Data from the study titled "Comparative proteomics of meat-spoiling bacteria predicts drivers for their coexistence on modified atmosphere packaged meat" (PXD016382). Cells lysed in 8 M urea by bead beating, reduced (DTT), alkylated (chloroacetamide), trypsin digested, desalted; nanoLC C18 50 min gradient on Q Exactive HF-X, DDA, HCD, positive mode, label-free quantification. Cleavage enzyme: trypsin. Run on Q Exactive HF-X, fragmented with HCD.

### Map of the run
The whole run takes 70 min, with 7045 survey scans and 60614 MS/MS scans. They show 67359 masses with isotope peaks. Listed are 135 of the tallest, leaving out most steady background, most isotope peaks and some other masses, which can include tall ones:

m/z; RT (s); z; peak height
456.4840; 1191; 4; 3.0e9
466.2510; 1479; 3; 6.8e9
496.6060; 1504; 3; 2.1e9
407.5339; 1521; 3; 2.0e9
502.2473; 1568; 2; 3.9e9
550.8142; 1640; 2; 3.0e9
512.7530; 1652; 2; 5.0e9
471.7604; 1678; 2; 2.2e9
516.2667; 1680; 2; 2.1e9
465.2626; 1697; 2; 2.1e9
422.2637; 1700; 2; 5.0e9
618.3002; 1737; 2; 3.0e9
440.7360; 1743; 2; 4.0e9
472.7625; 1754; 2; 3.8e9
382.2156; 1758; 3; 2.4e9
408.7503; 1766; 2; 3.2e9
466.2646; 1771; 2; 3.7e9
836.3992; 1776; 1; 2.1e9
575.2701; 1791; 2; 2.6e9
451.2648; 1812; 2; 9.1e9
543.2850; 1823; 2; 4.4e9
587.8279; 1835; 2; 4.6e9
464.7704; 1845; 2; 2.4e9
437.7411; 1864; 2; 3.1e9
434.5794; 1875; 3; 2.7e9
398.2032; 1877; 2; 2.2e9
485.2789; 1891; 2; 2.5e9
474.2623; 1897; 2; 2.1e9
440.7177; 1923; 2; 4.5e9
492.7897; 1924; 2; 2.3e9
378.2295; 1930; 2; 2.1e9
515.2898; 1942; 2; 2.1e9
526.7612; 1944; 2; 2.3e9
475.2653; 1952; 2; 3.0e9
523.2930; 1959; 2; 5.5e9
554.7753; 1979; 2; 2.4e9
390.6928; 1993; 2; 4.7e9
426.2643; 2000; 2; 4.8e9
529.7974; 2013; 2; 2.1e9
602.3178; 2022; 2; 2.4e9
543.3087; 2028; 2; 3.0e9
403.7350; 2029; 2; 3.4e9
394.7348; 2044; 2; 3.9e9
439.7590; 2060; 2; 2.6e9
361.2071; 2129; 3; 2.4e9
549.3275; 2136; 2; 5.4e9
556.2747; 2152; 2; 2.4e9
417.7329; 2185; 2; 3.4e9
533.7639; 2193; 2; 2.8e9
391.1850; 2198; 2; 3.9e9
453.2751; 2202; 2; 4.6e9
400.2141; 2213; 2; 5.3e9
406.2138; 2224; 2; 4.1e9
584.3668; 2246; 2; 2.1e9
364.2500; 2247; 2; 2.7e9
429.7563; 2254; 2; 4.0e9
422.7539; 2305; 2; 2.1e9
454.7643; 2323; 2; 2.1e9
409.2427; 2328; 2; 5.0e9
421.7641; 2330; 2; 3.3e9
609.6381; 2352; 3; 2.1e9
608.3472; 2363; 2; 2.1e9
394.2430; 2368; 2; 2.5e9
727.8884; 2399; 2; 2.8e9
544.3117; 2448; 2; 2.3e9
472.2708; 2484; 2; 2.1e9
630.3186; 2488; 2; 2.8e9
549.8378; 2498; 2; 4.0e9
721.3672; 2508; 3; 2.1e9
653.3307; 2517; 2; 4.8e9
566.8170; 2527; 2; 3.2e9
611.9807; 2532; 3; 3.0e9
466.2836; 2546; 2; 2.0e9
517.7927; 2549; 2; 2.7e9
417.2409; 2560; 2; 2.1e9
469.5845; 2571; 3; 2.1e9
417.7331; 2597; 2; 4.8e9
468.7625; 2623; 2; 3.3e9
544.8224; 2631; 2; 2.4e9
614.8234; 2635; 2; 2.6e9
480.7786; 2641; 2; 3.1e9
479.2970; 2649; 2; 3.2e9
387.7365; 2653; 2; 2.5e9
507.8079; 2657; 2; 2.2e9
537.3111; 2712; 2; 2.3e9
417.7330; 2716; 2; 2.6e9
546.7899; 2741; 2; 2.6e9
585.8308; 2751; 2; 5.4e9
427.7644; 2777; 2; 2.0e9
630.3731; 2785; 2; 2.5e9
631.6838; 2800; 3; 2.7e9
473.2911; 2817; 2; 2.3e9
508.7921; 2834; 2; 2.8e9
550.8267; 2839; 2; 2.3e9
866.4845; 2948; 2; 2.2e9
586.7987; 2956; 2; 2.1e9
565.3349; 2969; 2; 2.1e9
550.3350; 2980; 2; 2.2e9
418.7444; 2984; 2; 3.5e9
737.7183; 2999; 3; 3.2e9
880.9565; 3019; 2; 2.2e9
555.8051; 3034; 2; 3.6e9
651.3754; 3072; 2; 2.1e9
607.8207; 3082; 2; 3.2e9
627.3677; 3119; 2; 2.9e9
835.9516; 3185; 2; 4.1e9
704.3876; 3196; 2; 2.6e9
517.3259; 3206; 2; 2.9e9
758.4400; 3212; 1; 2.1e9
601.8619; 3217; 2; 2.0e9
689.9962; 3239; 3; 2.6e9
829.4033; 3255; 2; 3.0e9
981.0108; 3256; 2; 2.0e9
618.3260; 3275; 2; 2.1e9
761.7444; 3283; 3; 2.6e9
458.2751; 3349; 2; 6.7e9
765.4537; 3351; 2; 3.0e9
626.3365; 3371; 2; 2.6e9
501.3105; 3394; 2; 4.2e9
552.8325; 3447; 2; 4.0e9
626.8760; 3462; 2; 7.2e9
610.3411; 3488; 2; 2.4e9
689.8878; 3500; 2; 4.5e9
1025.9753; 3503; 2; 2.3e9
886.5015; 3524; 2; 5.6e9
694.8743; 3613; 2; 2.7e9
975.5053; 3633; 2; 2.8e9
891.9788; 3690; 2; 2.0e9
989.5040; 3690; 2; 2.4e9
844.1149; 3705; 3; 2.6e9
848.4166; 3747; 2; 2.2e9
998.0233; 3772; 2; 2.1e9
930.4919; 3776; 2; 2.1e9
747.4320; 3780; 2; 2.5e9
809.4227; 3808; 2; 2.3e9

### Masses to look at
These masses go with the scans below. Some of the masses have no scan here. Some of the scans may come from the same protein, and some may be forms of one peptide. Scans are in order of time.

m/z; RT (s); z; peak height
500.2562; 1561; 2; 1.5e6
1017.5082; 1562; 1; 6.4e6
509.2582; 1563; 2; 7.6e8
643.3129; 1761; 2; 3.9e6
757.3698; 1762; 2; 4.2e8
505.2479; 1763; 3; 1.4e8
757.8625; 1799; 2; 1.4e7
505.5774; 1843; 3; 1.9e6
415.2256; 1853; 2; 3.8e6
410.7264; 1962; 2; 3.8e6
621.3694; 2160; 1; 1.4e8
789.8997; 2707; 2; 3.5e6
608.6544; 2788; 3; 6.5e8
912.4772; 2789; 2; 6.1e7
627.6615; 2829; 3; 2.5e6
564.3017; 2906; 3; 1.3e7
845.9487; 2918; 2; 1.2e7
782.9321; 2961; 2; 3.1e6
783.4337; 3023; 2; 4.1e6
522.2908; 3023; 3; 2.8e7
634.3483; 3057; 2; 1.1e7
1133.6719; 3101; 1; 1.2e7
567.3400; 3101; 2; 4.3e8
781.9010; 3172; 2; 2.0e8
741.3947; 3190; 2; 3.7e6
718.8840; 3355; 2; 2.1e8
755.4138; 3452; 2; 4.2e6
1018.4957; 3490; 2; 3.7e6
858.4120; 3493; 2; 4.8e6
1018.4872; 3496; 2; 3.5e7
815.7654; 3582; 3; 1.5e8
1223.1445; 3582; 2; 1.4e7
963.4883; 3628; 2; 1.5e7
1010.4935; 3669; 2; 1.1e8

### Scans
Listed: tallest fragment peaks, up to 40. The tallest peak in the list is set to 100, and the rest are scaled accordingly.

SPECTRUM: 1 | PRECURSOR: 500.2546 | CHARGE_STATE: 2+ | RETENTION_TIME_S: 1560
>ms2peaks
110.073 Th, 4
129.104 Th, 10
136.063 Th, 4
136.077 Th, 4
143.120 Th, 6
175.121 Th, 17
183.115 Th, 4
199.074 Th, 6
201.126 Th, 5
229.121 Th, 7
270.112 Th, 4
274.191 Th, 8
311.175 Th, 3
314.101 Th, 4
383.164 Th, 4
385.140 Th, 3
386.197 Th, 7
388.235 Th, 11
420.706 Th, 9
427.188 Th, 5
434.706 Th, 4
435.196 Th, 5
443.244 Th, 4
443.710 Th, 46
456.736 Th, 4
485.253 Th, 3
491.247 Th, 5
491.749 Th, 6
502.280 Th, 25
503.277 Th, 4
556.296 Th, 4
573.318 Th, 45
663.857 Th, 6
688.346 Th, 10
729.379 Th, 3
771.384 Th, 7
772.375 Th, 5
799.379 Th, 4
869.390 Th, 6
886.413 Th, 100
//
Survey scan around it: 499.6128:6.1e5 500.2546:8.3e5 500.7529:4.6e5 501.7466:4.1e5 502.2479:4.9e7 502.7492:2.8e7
Peak annotations: {"y1": 175.121, "y2": 274.191, "y3": 388.235, "y4": 502.280, "y5": 573.318, "y6": 688.346, "y7": 771.384, "y7²⁺": 386.197, "y8": 886.413, "y8²⁺": 443.710, "b2": 229.121, "b4": 427.188, "y4-NH3": 485.253, "y5-NH3": 556.296, "y8-NH3": 869.390, "y8-H2O²⁺": 434.706, "y8-NH3²⁺": 435.196, "a2": 201.126, "prec-H2O²⁺": 491.247, "internal DT(-h2o)": 199.074, "internal T(-h2o)DA": 270.112, "internal DT(-h2o)D": 314.101, "internal DT(-h2o)DA": 385.140, "prec-H2O²⁺ 13C": 491.749}
Proposed sequence: IDT(-h2o)DANNVR, probability 0.85
From: Acetate kinase (ackA, A0AB35G0G8)

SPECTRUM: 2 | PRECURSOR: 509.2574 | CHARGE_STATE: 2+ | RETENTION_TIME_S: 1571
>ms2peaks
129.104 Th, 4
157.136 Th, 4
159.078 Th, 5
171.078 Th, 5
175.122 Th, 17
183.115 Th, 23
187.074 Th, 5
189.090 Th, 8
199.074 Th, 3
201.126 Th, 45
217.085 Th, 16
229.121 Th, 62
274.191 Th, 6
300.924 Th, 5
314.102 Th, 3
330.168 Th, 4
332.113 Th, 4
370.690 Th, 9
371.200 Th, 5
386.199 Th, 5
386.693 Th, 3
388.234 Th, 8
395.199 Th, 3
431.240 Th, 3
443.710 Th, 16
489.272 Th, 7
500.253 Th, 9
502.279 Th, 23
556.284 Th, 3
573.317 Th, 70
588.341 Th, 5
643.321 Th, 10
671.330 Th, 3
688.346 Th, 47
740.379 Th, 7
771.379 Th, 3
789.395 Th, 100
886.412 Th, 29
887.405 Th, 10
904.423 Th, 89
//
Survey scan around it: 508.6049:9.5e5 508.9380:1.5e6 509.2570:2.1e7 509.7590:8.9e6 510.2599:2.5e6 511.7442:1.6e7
Compared with scan 1, the neutral mass is about 18.01 Da heavier. Recurring here: that scan's b2, y1, y2, y3, y4, y5 and y6. Shifted by that mass, divided by the ion's charge: that scan's y7 to 789.395, y7²⁺ to 395.199, y8 to 904.423.
Peak annotations: {"y1": 175.122, "y2": 274.191, "y3": 388.234, "y4": 502.279, "y5": 573.317, "y6": 688.346, "y7": 789.395, "y7²⁺": 395.199, "y8": 904.423, "b2": 229.121, "b3": 330.168, "y7-H2O": 771.379, "y7-H2O²⁺": 386.199, "y8-H2O": 886.412, "y8-NH3": 887.405, "y8-H2O²⁺": 443.710, "a2": 201.126, "prec-H2O²⁺": 500.253, "internal DA-CO": 159.078, "internal DA": 187.074, "internal DT-CO": 189.090, "internal DT-H2O": 199.074, "internal DT": 217.085, "internal DTD-H2O": 314.102, "internal DTD": 332.113}
Proposed sequence: IDTDANNVR, probability 0.99
From: Acetate kinase (ackA, A0AB35G0G8)

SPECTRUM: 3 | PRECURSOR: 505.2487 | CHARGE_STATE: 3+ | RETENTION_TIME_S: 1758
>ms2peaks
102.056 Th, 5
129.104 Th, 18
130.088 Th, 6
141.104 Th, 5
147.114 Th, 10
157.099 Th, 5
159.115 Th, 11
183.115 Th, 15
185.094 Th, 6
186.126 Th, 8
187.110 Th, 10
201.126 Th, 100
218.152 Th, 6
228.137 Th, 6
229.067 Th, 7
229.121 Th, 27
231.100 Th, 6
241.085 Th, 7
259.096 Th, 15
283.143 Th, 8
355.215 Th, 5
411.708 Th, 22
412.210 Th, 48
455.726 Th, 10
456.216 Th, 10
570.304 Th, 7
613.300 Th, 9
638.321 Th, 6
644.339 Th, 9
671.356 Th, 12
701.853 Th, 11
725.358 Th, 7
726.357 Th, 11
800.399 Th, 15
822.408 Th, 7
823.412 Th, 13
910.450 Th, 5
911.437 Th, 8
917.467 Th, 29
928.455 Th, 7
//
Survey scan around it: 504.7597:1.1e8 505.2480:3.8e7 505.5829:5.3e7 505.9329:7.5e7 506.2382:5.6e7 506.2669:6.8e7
Peak annotations: {"y1": 147.114, "y2": 218.152, "y3": 355.215, "y5": 570.304, "y6": 671.356, "y7": 800.399, "y8": 928.455, "b2": 229.121, "y1-H2O": 129.104, "y1-NH3": 130.088, "y8-H2O": 910.450, "y8-NH3": 911.437, "y8-H2O²⁺": 455.726, "y8-NH3²⁺": 456.216, "a2": 201.126, "internal VQ": 228.137, "internal ET": 231.100, "internal EE-H2O": 241.085, "internal EE": 259.096, "imm(E)": 102.056}
Proposed sequence: DLEEVQETNTHAK, probability 0.99
From: Acetate kinase (ackA, A0AB35G0G8)

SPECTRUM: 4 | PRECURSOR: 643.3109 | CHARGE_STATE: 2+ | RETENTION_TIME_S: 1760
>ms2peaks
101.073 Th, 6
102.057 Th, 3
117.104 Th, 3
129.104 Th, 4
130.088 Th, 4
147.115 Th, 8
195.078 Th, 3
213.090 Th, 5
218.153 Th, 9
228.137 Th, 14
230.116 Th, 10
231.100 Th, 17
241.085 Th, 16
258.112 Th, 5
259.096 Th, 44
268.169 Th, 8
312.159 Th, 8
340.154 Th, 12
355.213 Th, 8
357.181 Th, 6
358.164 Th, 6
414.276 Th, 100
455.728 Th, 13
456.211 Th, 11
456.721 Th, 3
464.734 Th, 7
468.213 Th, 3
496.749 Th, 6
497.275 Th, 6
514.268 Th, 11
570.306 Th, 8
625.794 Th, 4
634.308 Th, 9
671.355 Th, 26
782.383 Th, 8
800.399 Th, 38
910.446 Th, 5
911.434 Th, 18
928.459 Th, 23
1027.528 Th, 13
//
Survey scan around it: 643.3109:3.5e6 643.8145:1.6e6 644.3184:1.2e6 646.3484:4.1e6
Compared with scan 3, the neutral mass is about 228.12 Da lighter. The two peak together, so the shorter may have broken off the longer in the ion source. Recurring here: scan 3's y1, y2, y3, y5, y6, y7 and y8.
Peak annotations: {"y1": 147.115, "y2": 218.153, "y3": 355.213, "y5": 570.306, "y6": 671.355, "y7": 800.399, "y8": 928.459, "y8²⁺": 464.734, "y9": 1027.528, "y9²⁺": 514.268, "b2": 259.096, "b3": 358.164, "y1-H2O": 129.104, "y1-NH3": 130.088, "y7-H2O": 782.383, "y8-H2O": 910.446, "y8-NH3": 911.434, "y8-H2O²⁺": 455.728, "b2-H2O": 241.085, "b3-H2O": 340.154, "b4-H2O": 468.213, "a1": 102.057, "a2": 231.100, "prec-H2O²⁺": 634.308, "internal VQ": 228.137, "internal QE-CO": 230.116, "internal QE": 258.112, "internal EVQ": 357.181, "imm(Q)": 101.073}
Proposed sequence: EEVQETNTHAK, probability 0.99
From: Acetate kinase (ackA, A0AB35G0G8)

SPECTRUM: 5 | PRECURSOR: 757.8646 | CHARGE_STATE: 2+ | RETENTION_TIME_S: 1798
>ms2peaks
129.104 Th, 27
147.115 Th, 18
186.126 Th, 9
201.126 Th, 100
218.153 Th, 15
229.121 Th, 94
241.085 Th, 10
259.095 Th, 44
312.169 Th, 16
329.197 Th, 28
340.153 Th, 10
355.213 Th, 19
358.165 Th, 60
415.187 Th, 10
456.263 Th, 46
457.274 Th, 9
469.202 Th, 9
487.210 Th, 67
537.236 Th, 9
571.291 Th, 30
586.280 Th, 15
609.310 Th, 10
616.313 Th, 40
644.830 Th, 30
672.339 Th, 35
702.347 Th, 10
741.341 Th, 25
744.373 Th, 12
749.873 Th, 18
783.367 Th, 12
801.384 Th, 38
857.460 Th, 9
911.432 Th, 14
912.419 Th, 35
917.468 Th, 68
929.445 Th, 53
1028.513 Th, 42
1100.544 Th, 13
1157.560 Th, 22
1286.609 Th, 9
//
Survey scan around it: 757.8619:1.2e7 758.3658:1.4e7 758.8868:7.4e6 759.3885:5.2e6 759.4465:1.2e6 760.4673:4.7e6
Against scan 3, the neutral mass is about 0.99 Da heavier. The peaks in common include scan 3's b2, y1, y2 and y3. Moved by the same mass: scan 3's y5 to 571.291, y6 to 672.339, y7 to 801.384, y8 to 929.445.
Peak annotations: {"y1": 147.115, "y2": 218.153, "y3": 355.213, "y4": 456.263, "y5": 571.291, "y6": 672.339, "y7": 801.384, "y8": 929.445, "y9": 1028.513, "y10": 1157.560, "y11": 1286.609, "b2": 229.121, "b3": 358.165, "b4": 487.210, "b5": 586.280, "y1-H2O": 129.104, "y7-H2O": 783.367, "y8-H2O": 911.432, "y8-NH3": 912.419, "b3-H2O": 340.153, "b4-H2O": 469.202, "a2": 201.126, "internal EE-H2O": 241.085, "internal EE": 259.095}
Proposed sequence: DLEEVQETN(deam)THAK, probability 0.99
From: Acetate kinase (ackA, A0AB35G0G8)

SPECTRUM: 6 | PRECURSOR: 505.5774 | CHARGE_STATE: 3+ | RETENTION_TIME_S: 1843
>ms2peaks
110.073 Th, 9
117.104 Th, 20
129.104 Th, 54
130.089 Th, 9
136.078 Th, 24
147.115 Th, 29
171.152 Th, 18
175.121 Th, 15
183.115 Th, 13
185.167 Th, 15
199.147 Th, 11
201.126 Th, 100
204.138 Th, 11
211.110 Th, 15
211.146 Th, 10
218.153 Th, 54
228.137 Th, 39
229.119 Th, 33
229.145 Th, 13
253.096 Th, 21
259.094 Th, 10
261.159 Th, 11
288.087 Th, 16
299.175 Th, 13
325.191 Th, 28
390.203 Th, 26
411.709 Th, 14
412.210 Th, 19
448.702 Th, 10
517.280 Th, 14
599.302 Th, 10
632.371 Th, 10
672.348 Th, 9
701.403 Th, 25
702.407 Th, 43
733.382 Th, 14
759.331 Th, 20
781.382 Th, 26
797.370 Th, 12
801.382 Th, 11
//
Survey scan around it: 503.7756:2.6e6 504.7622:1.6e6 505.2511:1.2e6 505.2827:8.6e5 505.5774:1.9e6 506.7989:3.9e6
Peak annotations: {"y1": 147.115, "y2": 218.153, "y7": 801.382, "b2": 229.119, "y1-NH3": 130.089, "b2-H2O": 211.110, "a2": 201.126, "imm(H)": 110.073}
Proposed sequence: DLEEVQETN(deam)THAK, probability 0.40
From: Acetate kinase (ackA, A0AB35G0G8), if the peptide is right

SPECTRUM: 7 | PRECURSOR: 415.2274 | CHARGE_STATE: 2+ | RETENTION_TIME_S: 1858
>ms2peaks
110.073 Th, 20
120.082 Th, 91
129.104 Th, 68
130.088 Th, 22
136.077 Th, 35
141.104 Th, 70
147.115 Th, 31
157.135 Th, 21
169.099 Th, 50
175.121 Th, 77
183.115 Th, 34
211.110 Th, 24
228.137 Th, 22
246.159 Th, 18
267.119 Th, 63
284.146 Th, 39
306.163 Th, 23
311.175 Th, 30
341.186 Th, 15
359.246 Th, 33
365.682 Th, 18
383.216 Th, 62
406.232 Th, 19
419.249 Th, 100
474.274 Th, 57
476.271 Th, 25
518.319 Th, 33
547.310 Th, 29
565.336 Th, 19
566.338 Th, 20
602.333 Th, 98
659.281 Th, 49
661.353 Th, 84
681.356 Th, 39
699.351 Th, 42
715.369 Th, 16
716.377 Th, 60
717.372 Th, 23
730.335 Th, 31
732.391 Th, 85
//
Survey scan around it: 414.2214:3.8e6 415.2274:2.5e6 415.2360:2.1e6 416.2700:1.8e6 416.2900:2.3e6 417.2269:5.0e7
Peak annotations: {"y1": 175.121, "y4": 476.271, "y5": 547.310, "y6": 661.353, "y7": 732.391, "b2": 169.099, "y7-NH3": 715.369, "a2": 141.104}
Proposed sequence: PANAMGIR, probability 0.99
From: Acetate kinase (ackA, A0AB35G0G8)

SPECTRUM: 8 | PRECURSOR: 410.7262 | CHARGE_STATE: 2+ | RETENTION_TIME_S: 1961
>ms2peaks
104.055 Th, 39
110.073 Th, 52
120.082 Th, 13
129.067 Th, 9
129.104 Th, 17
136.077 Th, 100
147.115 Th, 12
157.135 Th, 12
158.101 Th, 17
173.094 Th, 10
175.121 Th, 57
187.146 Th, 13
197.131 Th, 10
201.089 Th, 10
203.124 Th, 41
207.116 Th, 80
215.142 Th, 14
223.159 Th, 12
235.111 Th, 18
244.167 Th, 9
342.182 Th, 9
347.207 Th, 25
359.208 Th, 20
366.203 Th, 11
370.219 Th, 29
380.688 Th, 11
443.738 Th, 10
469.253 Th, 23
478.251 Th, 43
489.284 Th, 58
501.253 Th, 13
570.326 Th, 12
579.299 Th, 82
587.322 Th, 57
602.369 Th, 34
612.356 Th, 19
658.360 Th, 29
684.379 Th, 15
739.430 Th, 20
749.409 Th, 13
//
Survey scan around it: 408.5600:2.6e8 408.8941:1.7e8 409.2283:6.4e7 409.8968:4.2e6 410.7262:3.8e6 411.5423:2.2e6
Peak annotations: {"y1": 175.121, "y3": 347.207, "y4": 478.251, "y5": 579.299, "y7": 749.409, "b2": 129.067, "y7-H2O²⁺": 366.203, "imm(M)": 104.055}
Proposed sequence: AGLTMATR, probability 0.99
From: Acetate kinase (ackA, A0AB35G0G8)

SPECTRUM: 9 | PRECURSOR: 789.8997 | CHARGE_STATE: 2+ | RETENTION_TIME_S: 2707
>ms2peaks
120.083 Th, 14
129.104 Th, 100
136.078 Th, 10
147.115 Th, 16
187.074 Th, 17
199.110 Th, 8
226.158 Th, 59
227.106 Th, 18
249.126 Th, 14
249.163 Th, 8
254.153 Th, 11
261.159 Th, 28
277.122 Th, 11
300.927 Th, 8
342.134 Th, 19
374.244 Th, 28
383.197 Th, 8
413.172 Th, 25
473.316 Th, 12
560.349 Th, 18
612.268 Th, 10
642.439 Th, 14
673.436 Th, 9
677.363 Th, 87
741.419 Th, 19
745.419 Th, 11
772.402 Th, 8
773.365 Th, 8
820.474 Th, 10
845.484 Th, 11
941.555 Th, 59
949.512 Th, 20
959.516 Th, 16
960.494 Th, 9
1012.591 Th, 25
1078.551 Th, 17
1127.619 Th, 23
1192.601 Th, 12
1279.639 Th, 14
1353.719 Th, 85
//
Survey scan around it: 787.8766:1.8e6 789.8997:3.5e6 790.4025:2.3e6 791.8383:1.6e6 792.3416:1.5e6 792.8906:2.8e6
Peak annotations: {"y1": 147.115, "y2": 261.159, "y3": 374.244, "y4": 473.316, "y5": 560.349, "y6": 673.436, "y7": 820.474, "y8": 949.512, "y9": 1078.551, "y10": 1192.601, "y11": 1279.639, "b2": 187.074, "y1-H2O": 129.104, "b6-H2O": 612.268}
Proposed sequence: EGLSNEEM(ox)LSVLNK, probability 0.99
From: Acetate kinase (ackA, A0AB35G0G8)

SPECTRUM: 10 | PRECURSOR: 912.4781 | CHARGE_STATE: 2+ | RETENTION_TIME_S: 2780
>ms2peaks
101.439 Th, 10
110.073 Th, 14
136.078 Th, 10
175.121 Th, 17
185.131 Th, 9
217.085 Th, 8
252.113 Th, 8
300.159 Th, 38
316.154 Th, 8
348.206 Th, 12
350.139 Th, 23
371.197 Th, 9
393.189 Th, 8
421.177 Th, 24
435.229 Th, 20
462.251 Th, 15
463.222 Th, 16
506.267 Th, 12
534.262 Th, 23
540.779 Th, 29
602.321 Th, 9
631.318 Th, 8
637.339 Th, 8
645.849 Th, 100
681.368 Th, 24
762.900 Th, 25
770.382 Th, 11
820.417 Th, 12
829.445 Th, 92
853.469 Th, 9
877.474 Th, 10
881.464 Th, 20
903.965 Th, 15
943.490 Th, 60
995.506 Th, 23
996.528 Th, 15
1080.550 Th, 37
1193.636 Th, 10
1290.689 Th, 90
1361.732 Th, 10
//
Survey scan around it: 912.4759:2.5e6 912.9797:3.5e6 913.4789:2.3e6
Peak annotations: {"y1": 175.121, "y8": 829.445, "y9": 943.490, "y10": 1080.550, "y10²⁺": 540.779, "y11": 1193.636, "y12": 1290.689, "y12²⁺": 645.849, "y13": 1361.732, "y13²⁺": 681.368, "y14²⁺": 762.900, "y15²⁺": 820.417, "b2": 185.131, "b3": 300.159, "b4": 463.222, "b5": 534.262, "b6": 631.318, "b8": 881.464, "b9": 995.506, "y12-NH3²⁺": 637.339, "a4": 435.229, "a5": 506.267, "a8": 853.469, "prec-NH3²⁺": 903.965, "internal HN": 252.113, "internal PLH": 348.206, "internal ADY": 350.139, "internal ADYA": 421.177, "internal PLHN": 462.251, "imm(H)": 110.073, "imm(Y)": 136.078}
Proposed sequence: LADYAPLHNPANAMGIR, probability 0.99
From: Acetate kinase (ackA, A0AB35G0G8)

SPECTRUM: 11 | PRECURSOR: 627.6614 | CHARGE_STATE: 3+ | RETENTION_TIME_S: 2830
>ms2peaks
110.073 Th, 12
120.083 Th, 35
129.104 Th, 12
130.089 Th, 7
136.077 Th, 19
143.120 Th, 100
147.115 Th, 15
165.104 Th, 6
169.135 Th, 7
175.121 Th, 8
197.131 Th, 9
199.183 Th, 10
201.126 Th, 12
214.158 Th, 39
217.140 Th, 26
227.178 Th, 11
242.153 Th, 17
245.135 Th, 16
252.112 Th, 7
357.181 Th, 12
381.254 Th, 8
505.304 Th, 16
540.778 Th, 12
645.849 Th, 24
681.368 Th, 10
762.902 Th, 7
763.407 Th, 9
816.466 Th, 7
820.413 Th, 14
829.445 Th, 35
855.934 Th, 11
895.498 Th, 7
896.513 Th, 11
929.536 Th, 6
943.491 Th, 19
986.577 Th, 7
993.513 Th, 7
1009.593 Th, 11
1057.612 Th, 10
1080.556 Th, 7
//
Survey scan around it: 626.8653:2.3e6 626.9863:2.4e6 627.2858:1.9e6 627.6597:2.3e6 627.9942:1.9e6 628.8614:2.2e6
Relative to scan 10, the neutral mass is about 57.02 Da heavier. Recurring here: that scan's y8, y9, y10, y10²⁺, y12²⁺, y13²⁺, y14²⁺ and y15²⁺. Shifted by that mass: that scan's b2 to 242.153, b3 to 357.181.
Peak annotations: {"y1": 175.121, "y8": 829.445, "y9": 943.491, "y10": 1080.556, "y10²⁺": 540.778, "y12²⁺": 645.849, "y13²⁺": 681.368, "y14²⁺": 762.902, "y15²⁺": 820.413, "y16²⁺": 855.934, "b2": 242.153, "b3": 357.181, "a1": 143.120, "a2": 214.158, "internal HN": 252.112, "imm(H)": 110.073, "imm(Y)": 136.077, "y14²⁺ 13C": 763.407}
Proposed sequence: (cam)-LADYAPLHNPANAMGIR, probability 0.70
From: Acetate kinase (ackA, A0AB35G0G8), if the peptide is right

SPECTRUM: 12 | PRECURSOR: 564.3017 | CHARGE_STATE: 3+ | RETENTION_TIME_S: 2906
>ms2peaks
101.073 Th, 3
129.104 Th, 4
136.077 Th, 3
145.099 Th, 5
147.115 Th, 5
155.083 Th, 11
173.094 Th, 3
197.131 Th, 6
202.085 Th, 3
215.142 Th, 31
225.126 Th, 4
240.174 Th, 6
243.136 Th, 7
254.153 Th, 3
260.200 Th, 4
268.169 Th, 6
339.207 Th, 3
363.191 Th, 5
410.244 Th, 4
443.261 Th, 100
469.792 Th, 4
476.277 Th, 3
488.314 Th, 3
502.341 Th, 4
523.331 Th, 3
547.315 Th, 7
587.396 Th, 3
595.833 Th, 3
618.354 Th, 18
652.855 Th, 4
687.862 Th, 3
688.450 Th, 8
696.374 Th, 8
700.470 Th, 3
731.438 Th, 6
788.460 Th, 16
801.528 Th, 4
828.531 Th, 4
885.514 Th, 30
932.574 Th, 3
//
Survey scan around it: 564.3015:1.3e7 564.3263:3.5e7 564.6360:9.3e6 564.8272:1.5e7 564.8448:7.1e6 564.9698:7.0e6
Peak annotations: {"y1": 147.115, "y4": 502.341, "y6": 688.450, "y7": 801.528, "y8": 932.574, "y10²⁺": 595.833, "y11²⁺": 652.855, "y12²⁺": 696.374, "y1-H2O": 129.104, "y12-NH3²⁺": 687.862}
Proposed sequence: EGLSNEEMLSVLNKK, probability 0.90
From: Acetate kinase (ackA, A0AB35G0G8)
Looks chimeric with: ELPGIAAISEK, 2+, precursor 564.33. Ions: b2 243.136, y3 363.191, y4 476.277, y5 547.315, y6 618.354, y7 731.438, y8 788.460, y9 885.514

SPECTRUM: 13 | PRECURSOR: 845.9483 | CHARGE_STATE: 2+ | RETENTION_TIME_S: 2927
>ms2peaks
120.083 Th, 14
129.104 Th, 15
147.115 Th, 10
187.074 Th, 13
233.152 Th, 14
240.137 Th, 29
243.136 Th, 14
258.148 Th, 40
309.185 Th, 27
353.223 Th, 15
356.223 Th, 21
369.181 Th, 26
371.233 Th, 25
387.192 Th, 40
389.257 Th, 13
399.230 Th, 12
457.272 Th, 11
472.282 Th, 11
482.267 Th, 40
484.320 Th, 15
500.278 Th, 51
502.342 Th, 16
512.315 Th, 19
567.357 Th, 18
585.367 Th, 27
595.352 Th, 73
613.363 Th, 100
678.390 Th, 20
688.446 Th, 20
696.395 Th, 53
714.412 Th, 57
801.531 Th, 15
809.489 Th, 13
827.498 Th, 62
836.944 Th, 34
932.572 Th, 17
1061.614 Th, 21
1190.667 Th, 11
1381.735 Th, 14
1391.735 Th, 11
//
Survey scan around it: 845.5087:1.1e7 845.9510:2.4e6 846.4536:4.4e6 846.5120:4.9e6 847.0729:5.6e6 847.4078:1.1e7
The same neutral mass as scan 12, at another charge and at about the same time. The peaks in common include scan 12's y1, y4, y6, y7 and y8.
Peak annotations: {"y1": 147.115, "y3": 389.257, "y4": 502.342, "y6": 688.446, "y7": 801.531, "y8": 932.572, "y9": 1061.614, "y10": 1190.667, "y12": 1391.735, "b2": 187.074, "b4": 387.192, "y1-H2O": 129.104, "b4-H2O": 369.181, "prec-H2O²⁺": 836.944, "internal GLS-H2O": 240.137, "internal GLS": 258.148}
Proposed sequence: EGLSNEEMLSVLNKK, probability 0.99
From: Acetate kinase (ackA, A0AB35G0G8)

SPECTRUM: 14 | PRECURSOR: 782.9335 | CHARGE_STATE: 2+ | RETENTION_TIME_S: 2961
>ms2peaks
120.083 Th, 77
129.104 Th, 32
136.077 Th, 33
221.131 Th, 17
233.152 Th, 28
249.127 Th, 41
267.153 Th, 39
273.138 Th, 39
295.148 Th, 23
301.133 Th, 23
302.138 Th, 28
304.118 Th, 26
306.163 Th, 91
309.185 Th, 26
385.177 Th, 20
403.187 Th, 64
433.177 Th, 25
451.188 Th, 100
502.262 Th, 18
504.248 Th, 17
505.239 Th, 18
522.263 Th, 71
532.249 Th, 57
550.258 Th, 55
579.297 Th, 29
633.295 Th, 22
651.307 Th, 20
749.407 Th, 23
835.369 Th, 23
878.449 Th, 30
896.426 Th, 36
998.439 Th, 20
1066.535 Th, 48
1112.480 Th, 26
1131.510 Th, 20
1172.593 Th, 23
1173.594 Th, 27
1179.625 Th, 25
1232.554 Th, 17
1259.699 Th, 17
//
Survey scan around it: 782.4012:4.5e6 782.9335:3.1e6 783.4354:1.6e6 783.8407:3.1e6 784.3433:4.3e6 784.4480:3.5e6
Peak annotations: {"y2": 306.163, "y8": 896.426, "y10": 1066.535, "y11": 1179.625, "b13": 1259.699}
Proposed sequence: KSGLLGLSTISSDMR, probability 0.45 or KSGLLGISTISSDMR, probability 0.45
These differ only by I and L, which have the same mass.
From: Acetate kinase (ackA, A0AB35G0G8)

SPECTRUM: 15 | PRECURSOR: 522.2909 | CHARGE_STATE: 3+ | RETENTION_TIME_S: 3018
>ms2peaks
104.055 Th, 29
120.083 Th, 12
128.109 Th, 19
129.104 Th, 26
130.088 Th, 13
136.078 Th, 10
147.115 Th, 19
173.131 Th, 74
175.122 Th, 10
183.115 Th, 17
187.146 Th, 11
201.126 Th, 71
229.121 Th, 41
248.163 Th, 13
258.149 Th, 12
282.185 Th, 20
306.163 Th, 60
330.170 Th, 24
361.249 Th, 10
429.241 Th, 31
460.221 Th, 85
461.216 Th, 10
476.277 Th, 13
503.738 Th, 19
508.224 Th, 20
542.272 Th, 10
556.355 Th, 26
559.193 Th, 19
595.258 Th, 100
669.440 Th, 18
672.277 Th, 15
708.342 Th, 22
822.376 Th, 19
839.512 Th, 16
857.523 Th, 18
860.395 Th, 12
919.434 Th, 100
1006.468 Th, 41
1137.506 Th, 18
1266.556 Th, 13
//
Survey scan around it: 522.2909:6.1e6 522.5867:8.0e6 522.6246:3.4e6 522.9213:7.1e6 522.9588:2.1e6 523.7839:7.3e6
Peak annotations: {"y1": 175.122, "y2": 306.163, "y4": 508.224, "y5": 595.258, "y6": 708.342, "b6": 556.355, "b7": 669.440, "b9": 857.523, "b9-H2O": 839.512, "internal SGL": 258.149, "imm(M)": 104.055}
Proposed sequence: KSGLLGLSTISSDMR, probability 0.50 or KSGLLGISTISSDMR, probability 0.50
These differ only by I and L, which have the same mass.
From: Acetate kinase (ackA, A0AB35G0G8)

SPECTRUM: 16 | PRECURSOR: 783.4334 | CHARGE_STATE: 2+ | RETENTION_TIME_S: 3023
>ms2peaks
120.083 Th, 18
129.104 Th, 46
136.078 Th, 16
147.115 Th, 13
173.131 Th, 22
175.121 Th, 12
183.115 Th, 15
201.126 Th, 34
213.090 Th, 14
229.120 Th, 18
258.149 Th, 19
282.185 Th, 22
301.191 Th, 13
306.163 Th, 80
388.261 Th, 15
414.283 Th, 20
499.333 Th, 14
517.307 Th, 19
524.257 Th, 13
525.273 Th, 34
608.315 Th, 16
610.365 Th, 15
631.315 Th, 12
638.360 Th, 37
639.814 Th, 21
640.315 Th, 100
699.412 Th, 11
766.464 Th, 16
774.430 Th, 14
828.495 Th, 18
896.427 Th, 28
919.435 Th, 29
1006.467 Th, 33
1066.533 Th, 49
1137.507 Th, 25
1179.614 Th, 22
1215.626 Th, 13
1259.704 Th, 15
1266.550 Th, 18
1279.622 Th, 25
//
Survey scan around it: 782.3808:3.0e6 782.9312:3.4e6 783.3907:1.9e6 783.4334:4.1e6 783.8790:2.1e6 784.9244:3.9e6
Peak annotations: {"y1": 175.121, "y2": 306.163, "y8": 896.427, "y10": 1066.533, "y11": 1179.614, "b5": 499.333, "b13": 1259.704, "internal SGL": 258.149}
Proposed sequence: KSGLLGLSTISSDMR with an M+1 precursor, probability 0.45 or KSGLLGISTISSDMR with an M+1 precursor, probability 0.45
These differ only by I and L, which have the same mass.
From: Acetate kinase (ackA, A0AB35G0G8)

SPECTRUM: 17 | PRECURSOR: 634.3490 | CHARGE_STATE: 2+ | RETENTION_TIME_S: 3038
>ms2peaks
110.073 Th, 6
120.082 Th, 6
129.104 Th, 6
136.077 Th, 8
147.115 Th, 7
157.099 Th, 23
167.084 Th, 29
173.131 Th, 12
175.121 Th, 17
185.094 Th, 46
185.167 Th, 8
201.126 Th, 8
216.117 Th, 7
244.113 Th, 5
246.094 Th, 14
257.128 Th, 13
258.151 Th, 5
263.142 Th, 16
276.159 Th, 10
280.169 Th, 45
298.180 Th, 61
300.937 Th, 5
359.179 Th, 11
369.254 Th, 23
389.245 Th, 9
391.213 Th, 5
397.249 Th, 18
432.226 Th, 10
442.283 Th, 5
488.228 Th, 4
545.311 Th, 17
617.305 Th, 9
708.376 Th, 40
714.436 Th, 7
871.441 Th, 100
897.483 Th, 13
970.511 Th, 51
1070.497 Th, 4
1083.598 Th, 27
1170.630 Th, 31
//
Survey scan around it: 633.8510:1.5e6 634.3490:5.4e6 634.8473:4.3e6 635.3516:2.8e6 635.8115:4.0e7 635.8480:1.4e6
Peak annotations: {"y1": 175.121, "y3": 432.226, "y4": 545.311, "y5": 708.376, "y6": 871.441, "y7": 970.511, "y8": 1083.598, "y9": 1170.630, "b2": 185.094, "b3": 298.180, "b4": 397.249, "b2-H2O": 167.084, "b3-H2O": 280.169, "a2": 157.099, "a4": 369.254, "internal SL-CO": 173.131, "internal SL": 201.126, "internal VY": 263.142, "imm(Y)": 136.077}
Proposed sequence: PSLVYYIQER, probability 0.99
From: Acetate kinase (ackA, A0AB35G0G8)

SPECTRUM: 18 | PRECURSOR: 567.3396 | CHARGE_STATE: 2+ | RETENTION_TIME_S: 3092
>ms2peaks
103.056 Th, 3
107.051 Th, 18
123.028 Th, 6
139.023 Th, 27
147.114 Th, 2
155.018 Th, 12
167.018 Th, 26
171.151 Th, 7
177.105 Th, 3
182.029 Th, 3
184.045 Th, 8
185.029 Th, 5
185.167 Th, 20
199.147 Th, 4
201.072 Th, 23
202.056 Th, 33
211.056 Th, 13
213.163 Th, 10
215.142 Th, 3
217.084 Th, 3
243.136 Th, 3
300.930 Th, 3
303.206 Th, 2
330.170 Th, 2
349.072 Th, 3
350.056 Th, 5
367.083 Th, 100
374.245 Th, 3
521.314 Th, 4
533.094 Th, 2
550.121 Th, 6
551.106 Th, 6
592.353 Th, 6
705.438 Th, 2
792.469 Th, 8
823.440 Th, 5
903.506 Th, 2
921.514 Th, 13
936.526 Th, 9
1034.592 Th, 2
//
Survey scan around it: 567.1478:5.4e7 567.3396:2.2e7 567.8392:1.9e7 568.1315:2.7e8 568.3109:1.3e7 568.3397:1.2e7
Peak annotations: {"y1": 147.114, "y3": 303.206, "y4": 374.245, "y5": 521.314, "y6": 592.353, "y7": 705.438, "y8": 792.469, "y9": 921.514, "y10": 1034.592, "b2": 213.163, "y9-H2O": 903.506, "a2": 185.167}
Proposed sequence: VLESLAFAGVK, probability 0.99
From: Acetate kinase (ackA, A0AB35G0G8)

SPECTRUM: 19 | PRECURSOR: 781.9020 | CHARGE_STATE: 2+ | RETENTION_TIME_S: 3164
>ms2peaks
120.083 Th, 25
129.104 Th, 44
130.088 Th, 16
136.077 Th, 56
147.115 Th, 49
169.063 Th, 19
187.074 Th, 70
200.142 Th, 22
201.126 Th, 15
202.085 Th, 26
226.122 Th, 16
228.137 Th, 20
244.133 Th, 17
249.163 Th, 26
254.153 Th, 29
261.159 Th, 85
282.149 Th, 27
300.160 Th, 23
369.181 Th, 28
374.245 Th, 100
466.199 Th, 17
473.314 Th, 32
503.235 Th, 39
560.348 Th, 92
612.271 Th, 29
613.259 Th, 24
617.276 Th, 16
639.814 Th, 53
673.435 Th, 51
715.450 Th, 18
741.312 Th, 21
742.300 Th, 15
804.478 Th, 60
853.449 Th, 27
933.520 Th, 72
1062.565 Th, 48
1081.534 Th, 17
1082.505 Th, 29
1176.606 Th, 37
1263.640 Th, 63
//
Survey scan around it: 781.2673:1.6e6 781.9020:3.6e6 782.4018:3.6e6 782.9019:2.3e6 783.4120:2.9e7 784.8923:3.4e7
Compared with scan 9, this peptide measures about 16.00 Da lighter. Shared peaks include scan 9's b2, y1, y2, y3, y4, y5 and y6. Shifted by that mass: scan 9's y7 to 804.478, y8 to 933.520, y9 to 1062.565, y10 to 1176.606, y11 to 1263.640.
Peak annotations: {"y1": 147.115, "y2": 261.159, "y3": 374.245, "y4": 473.314, "y5": 560.348, "y6": 673.435, "y7": 804.478, "y8": 933.520, "y9": 1062.565, "y10": 1176.606, "y11": 1263.640, "b2": 187.074, "b3": 300.160, "y1-H2O": 129.104, "y1-NH3": 130.088, "y2-NH3": 244.133, "b2-H2O": 169.063, "b3-H2O": 282.149, "b4-H2O": 369.181, "b6-H2O": 612.271, "b6-NH3": 613.259, "b7-H2O": 741.312, "b7-NH3": 742.300, "internal LN-CO": 200.142, "internal LS": 201.126, "internal SN": 202.085, "internal LN": 228.137}
Proposed sequence: EGLSNEEMLSVLNK, probability 0.99
From: Acetate kinase (ackA, A0AB35G0G8)

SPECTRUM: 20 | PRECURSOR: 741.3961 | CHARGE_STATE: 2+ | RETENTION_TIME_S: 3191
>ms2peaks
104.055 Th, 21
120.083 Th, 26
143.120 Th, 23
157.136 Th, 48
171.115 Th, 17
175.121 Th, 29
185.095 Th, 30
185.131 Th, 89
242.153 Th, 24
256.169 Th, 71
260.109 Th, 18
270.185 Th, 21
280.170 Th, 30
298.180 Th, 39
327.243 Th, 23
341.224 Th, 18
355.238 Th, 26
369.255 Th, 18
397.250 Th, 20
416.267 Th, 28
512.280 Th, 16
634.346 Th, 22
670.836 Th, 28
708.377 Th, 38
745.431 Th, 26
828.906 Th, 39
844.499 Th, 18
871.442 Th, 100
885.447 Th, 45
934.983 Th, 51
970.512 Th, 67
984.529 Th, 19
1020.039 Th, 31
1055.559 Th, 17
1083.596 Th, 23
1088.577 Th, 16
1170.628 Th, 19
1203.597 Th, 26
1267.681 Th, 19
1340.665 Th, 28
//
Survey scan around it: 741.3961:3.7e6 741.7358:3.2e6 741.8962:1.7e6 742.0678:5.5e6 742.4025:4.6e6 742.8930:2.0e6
Against scan 17, this peptide measures about 214.09 Da heavier. Shared peaks include that scan's y1, y5, y6, y7, y8 and y9. Moved by the same mass: that scan's b3 to 512.280 (b5 here).
Peak annotations: {"y1": 175.121, "y5": 708.377, "y6": 871.442, "y7": 970.512, "y8": 1083.596, "y9": 1170.628, "y10": 1267.681, "y10²⁺": 634.346, "b5": 512.280, "internal PSL-H2O": 280.170, "internal PSL": 298.180, "internal PSLV": 397.250}
Proposed sequence: VDPSLVYYIQER, probability 0.99
From: Acetate kinase (ackA, A0AB35G0G8)

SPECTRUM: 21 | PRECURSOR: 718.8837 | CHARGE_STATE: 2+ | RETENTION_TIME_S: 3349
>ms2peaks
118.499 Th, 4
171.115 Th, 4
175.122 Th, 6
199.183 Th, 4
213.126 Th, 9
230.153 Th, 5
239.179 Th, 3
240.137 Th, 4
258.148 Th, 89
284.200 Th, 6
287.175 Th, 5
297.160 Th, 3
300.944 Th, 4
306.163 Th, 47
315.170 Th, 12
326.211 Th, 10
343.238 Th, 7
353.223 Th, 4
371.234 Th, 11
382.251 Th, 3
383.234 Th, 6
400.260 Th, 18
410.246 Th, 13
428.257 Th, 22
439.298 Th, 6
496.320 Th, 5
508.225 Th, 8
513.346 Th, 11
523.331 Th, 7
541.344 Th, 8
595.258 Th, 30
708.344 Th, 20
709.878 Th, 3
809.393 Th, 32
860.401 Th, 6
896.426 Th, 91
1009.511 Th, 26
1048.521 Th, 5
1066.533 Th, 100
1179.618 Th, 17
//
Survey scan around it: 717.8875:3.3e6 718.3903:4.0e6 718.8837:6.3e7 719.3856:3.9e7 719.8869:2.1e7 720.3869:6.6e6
Peak annotations: {"y1": 175.122, "y2": 306.163, "y4": 508.225, "y5": 595.258, "y6": 708.344, "y7": 809.393, "y8": 896.426, "y9": 1009.511, "y10": 1066.533, "y11": 1179.618, "b3": 258.148, "b4": 371.234, "b5": 428.257, "b6": 541.344, "y10-H2O": 1048.521, "b3-H2O": 240.137, "b4-H2O": 353.223, "b5-H2O": 410.246, "b6-H2O": 523.331, "a3": 230.153, "a4": 343.238, "a5": 400.260, "a6": 513.346, "prec-H2O²⁺": 709.878, "internal GL": 171.115, "internal GLL": 284.200}
Proposed sequence: SGLLGLSTISSDMR, probability 0.50 or SGLLGISTISSDMR, probability 0.50
These differ only by I and L, which have the same mass.
From: Acetate kinase (ackA, A0AB35G0G8)

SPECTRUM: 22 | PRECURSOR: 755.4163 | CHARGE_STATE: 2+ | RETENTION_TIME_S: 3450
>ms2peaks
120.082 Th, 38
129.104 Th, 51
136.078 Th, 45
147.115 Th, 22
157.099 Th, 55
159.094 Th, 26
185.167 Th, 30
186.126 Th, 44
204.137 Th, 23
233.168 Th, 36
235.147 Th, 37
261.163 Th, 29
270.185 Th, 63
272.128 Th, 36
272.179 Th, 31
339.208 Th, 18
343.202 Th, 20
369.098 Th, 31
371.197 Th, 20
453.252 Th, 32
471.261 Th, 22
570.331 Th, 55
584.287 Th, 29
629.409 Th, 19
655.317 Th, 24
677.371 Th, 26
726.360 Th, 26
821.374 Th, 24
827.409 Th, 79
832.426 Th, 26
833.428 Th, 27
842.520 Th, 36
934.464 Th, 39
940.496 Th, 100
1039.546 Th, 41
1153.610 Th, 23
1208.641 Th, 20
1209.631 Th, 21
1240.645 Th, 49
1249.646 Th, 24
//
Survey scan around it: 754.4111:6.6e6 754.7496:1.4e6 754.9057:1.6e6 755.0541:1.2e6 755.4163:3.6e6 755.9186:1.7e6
Peak annotations: no ion series assigned
Proposed sequence: no confident match

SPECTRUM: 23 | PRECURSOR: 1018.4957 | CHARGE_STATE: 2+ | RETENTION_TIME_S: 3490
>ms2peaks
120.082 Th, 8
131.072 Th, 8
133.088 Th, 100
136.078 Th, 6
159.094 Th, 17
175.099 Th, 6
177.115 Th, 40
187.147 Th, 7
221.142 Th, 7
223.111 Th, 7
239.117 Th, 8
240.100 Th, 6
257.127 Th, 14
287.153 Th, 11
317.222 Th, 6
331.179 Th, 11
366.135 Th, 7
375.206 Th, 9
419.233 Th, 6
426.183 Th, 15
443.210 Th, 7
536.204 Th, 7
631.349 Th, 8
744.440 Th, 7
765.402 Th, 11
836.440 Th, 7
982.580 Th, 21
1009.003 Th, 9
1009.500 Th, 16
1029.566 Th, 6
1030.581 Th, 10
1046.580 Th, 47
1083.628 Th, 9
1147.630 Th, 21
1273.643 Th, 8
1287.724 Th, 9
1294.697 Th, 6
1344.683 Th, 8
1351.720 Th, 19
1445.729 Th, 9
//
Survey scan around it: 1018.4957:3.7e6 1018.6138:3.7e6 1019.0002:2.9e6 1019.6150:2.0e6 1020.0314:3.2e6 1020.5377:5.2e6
Peak annotations: {"y7": 765.402, "y8": 836.440, "y10": 1046.580, "y11": 1147.630, "y12": 1294.697, "y13": 1351.720, "b3": 366.135, "y10-CH4SO": 982.580, "y11-CH4SO": 1083.628, "y13-CH4SO": 1287.724, "b5-H2O": 536.204, "a2": 223.111, "imm(F)": 120.082, "imm(Y)": 136.078}
Proposed sequence: SYDTSMGFTPLAGLTM(ox)ATR, probability 0.90
From: Acetate kinase (ackA, A0AB35G0G8)
Looks chimeric with: QQWFTADEADVLANEGLK, 2+, precursor 1018.01. Ions: b2 257.127, y3 317.222, b3 443.210, y6 631.349, y10 1029.566, y12 1273.643, y13 1344.683, y14 1445.729

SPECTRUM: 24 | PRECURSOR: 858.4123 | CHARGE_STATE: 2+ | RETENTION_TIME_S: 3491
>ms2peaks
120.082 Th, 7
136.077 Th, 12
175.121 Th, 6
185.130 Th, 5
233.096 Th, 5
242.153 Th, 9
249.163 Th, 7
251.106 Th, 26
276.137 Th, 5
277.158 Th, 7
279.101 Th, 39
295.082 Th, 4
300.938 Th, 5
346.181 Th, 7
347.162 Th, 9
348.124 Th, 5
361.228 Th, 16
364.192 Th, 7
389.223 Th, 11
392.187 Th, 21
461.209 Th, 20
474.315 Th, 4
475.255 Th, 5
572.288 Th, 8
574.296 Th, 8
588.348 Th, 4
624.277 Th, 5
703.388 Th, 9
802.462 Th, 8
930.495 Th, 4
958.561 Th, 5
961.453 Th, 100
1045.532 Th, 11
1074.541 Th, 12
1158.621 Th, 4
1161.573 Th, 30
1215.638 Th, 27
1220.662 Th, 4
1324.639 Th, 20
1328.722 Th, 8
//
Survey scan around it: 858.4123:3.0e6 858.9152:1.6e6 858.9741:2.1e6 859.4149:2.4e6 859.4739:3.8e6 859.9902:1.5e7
Peak annotations: {"y1": 175.121, "y4": 572.288, "y7": 961.453, "y8": 1074.541, "y9": 1161.573, "y10": 1324.639, "b2": 279.101, "b3": 392.187, "b5-H2O": 624.277, "a2": 251.106, "a3": 364.192, "internal YL-CO": 249.163, "internal YL": 277.158, "imm(Y)": 136.077}
Proposed sequence: N(deam)YLYSIPYEYYAR, probability 0.98
From: Acetate kinase (ackA, A0AB35G0G8)

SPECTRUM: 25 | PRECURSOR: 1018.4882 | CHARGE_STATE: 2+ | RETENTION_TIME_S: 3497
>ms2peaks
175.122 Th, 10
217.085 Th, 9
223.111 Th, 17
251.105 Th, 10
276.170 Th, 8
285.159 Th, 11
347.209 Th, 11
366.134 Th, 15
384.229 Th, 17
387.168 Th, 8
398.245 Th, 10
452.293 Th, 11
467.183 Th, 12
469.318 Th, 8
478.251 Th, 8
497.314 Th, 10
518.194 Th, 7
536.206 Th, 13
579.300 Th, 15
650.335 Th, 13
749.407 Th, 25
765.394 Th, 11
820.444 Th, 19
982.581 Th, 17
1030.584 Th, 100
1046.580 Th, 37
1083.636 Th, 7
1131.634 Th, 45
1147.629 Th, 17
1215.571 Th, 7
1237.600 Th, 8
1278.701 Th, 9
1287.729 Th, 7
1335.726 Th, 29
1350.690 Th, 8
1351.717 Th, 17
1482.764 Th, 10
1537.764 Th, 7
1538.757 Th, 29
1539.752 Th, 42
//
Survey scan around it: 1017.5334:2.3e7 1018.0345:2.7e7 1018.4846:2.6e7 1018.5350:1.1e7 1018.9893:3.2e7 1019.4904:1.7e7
Against scan 8, this peptide measures about 1215.52 Da heavier. Shared peaks include scan 8's y1, y3, y4, y5 and y7.
Peak annotations: {"y1": 175.122, "y2": 276.170, "y3": 347.209, "y4": 478.251, "y5": 579.300, "y7": 749.407, "y8": 820.444, "y10": 1030.584, "y11": 1131.634, "y12": 1278.701, "y13": 1335.726, "y14": 1482.764, "b2": 251.105, "b3": 366.134, "b4": 467.183, "b5-H2O": 536.206, "a2": 223.111, "internal DT": 217.085, "internal PLAGL": 452.293}
Proposed sequence: SYDTSM(ox)GFTPLAGLTMATR, probability 0.99
From: Acetate kinase (ackA, A0AB35G0G8)

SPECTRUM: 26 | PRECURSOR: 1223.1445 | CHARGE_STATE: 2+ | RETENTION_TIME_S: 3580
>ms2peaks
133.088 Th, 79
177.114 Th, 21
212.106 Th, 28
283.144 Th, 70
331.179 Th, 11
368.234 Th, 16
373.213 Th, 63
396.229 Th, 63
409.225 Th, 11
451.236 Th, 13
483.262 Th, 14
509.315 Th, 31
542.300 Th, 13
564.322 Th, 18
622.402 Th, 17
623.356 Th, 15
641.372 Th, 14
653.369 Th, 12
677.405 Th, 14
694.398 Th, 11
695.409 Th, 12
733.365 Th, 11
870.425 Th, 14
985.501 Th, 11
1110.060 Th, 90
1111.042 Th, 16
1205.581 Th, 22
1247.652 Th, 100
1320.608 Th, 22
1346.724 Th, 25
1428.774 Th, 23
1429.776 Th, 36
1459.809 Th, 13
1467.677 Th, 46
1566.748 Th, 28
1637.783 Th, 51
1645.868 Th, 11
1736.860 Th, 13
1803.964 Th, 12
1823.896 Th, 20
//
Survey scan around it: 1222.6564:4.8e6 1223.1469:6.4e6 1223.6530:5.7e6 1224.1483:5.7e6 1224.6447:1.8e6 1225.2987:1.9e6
Peak annotations: {"y3": 373.213, "y6": 733.365, "y7": 870.425, "y10": 1205.581, "y11": 1320.608, "y12": 1467.677, "y13": 1566.748, "y14": 1637.783, "y15": 1736.860, "y16": 1823.896, "y20²⁺": 1110.060, "b5": 509.315, "b6": 622.402, "internal PN": 212.106, "internal PNA": 283.144, "internal LPNA": 396.229, "internal PNALS": 483.262}
Proposed sequence: LLPNALSVAVFDTSFHQTMPEK, probability 0.99
From: Acetate kinase (ackA, A0AB35G0G8)
Looks chimeric with: TLAQQVASGEIVPNDINATLFSR, 2+, precursor 1222.67. Ions: y3 409.225, b5 542.300, y5 623.356, b6 641.372, y6 694.398, y11 1247.652, y12 1346.724, y13 1459.809, y15 1645.868

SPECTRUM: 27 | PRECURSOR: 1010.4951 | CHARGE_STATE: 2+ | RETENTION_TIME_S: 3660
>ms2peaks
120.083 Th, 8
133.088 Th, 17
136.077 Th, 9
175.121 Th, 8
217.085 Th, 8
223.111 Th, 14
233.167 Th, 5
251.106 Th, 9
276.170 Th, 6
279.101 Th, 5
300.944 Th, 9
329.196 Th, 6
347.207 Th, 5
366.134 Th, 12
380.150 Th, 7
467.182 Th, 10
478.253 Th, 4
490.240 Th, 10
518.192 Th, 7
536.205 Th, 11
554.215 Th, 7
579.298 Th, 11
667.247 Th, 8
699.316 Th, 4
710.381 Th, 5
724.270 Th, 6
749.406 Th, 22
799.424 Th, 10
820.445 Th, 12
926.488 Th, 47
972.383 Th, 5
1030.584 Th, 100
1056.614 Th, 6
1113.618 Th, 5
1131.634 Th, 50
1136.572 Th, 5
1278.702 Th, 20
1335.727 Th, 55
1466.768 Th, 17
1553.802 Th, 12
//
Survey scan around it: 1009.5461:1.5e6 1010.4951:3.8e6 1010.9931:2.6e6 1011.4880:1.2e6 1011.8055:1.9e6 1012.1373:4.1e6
Against scan 25, the neutral mass is about 15.99 Da lighter. The peaks in common include that scan's y4, y5, y7, y8, y10, y11, y12 and y13. Moved by the same mass: scan 25's y14 to 1466.768.
Peak annotations: {"y1": 175.121, "y2": 276.170, "y3": 347.207, "y4": 478.253, "y5": 579.298, "y7": 749.406, "y8": 820.445, "y10": 1030.584, "y11": 1131.634, "y12": 1278.702, "y13": 1335.727, "y14": 1466.768, "y15": 1553.802, "b2": 251.106, "b3": 366.134, "b4": 467.182, "b5": 554.215, "y3-H2O": 329.196, "y11-H2O": 1113.618, "b5-H2O": 536.205, "b6-H2O": 667.247, "b7-H2O": 724.270, "b9-H2O": 972.383, "a2": 223.111, "internal DT": 217.085, "internal YD": 279.101, "internal YDT": 380.150, "imm(F)": 120.083, "imm(Y)": 136.077}
Proposed sequence: SYDTSMGFTPLAGLTMATR, probability 0.99
From: Acetate kinase (ackA, A0AB35G0G8)

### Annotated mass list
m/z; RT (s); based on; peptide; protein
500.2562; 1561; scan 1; IDT(-h2o)DANNVR; ackA
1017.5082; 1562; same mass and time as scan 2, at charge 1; IDTDANNVR; ackA
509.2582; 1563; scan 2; IDTDANNVR; ackA
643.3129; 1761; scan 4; EEVQETNTHAK; ackA
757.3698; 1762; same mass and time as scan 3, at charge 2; DLEEVQETNTHAK; ackA
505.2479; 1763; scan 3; DLEEVQETNTHAK; ackA
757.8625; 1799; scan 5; DLEEVQETN(deam)THAK; ackA
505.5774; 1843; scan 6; DLEEVQETN(deam)THAK (only a guess); ackA, if the peptide is right
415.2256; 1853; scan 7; PANAMGIR; ackA
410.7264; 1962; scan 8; AGLTMATR; ackA
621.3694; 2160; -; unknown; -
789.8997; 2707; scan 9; EGLSNEEM(ox)LSVLNK; ackA
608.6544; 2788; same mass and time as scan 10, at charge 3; LADYAPLHNPANAMGIR; ackA
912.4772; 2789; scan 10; LADYAPLHNPANAMGIR; ackA
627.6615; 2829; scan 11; (cam)-LADYAPLHNPANAMGIR (uncertain); ackA, if the peptide is right
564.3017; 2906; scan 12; EGLSNEEMLSVLNKK; ackA
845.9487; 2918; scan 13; EGLSNEEMLSVLNKK; ackA
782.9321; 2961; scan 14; KSGLLGLSTISSDMR (I or L uncertain); ackA
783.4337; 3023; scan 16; KSGLLGLSTISSDMR with an M+1 precursor (I or L uncertain); ackA
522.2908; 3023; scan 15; KSGLLGLSTISSDMR (I or L uncertain); ackA
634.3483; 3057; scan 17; PSLVYYIQER; ackA
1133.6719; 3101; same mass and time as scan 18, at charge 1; VLESLAFAGVK; ackA
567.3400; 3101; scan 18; VLESLAFAGVK; ackA
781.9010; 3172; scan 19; EGLSNEEMLSVLNK; ackA
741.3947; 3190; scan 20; VDPSLVYYIQER; ackA
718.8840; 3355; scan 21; SGLLGLSTISSDMR (I or L uncertain); ackA
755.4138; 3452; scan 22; unknown; -
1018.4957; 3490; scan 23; SYDTSMGFTPLAGLTM(ox)ATR; ackA
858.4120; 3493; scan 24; N(deam)YLYSIPYEYYAR; ackA
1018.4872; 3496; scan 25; SYDTSM(ox)GFTPLAGLTMATR; ackA
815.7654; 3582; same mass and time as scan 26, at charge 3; LLPNALSVAVFDTSFHQTMPEK; ackA
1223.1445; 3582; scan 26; LLPNALSVAVFDTSFHQTMPEK; ackA
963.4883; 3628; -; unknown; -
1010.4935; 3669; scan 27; SYDTSMGFTPLAGLTMATR; ackA

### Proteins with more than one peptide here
- Scans 1, 2, 3, 4, 5, 7, 8, 9, 10, 12, 13, 14, 15, 16, 17, 18, 19, 20, 21, 23, 24, 25, 26 and 27: 16 peptides of Acetate kinase (ackA, A0AB35G0G8). These scans cover residues 136-152, 157-191, 243-261, 265-318 and 362-381 of its 415 residues. Scans 6 and 11 may belong here too.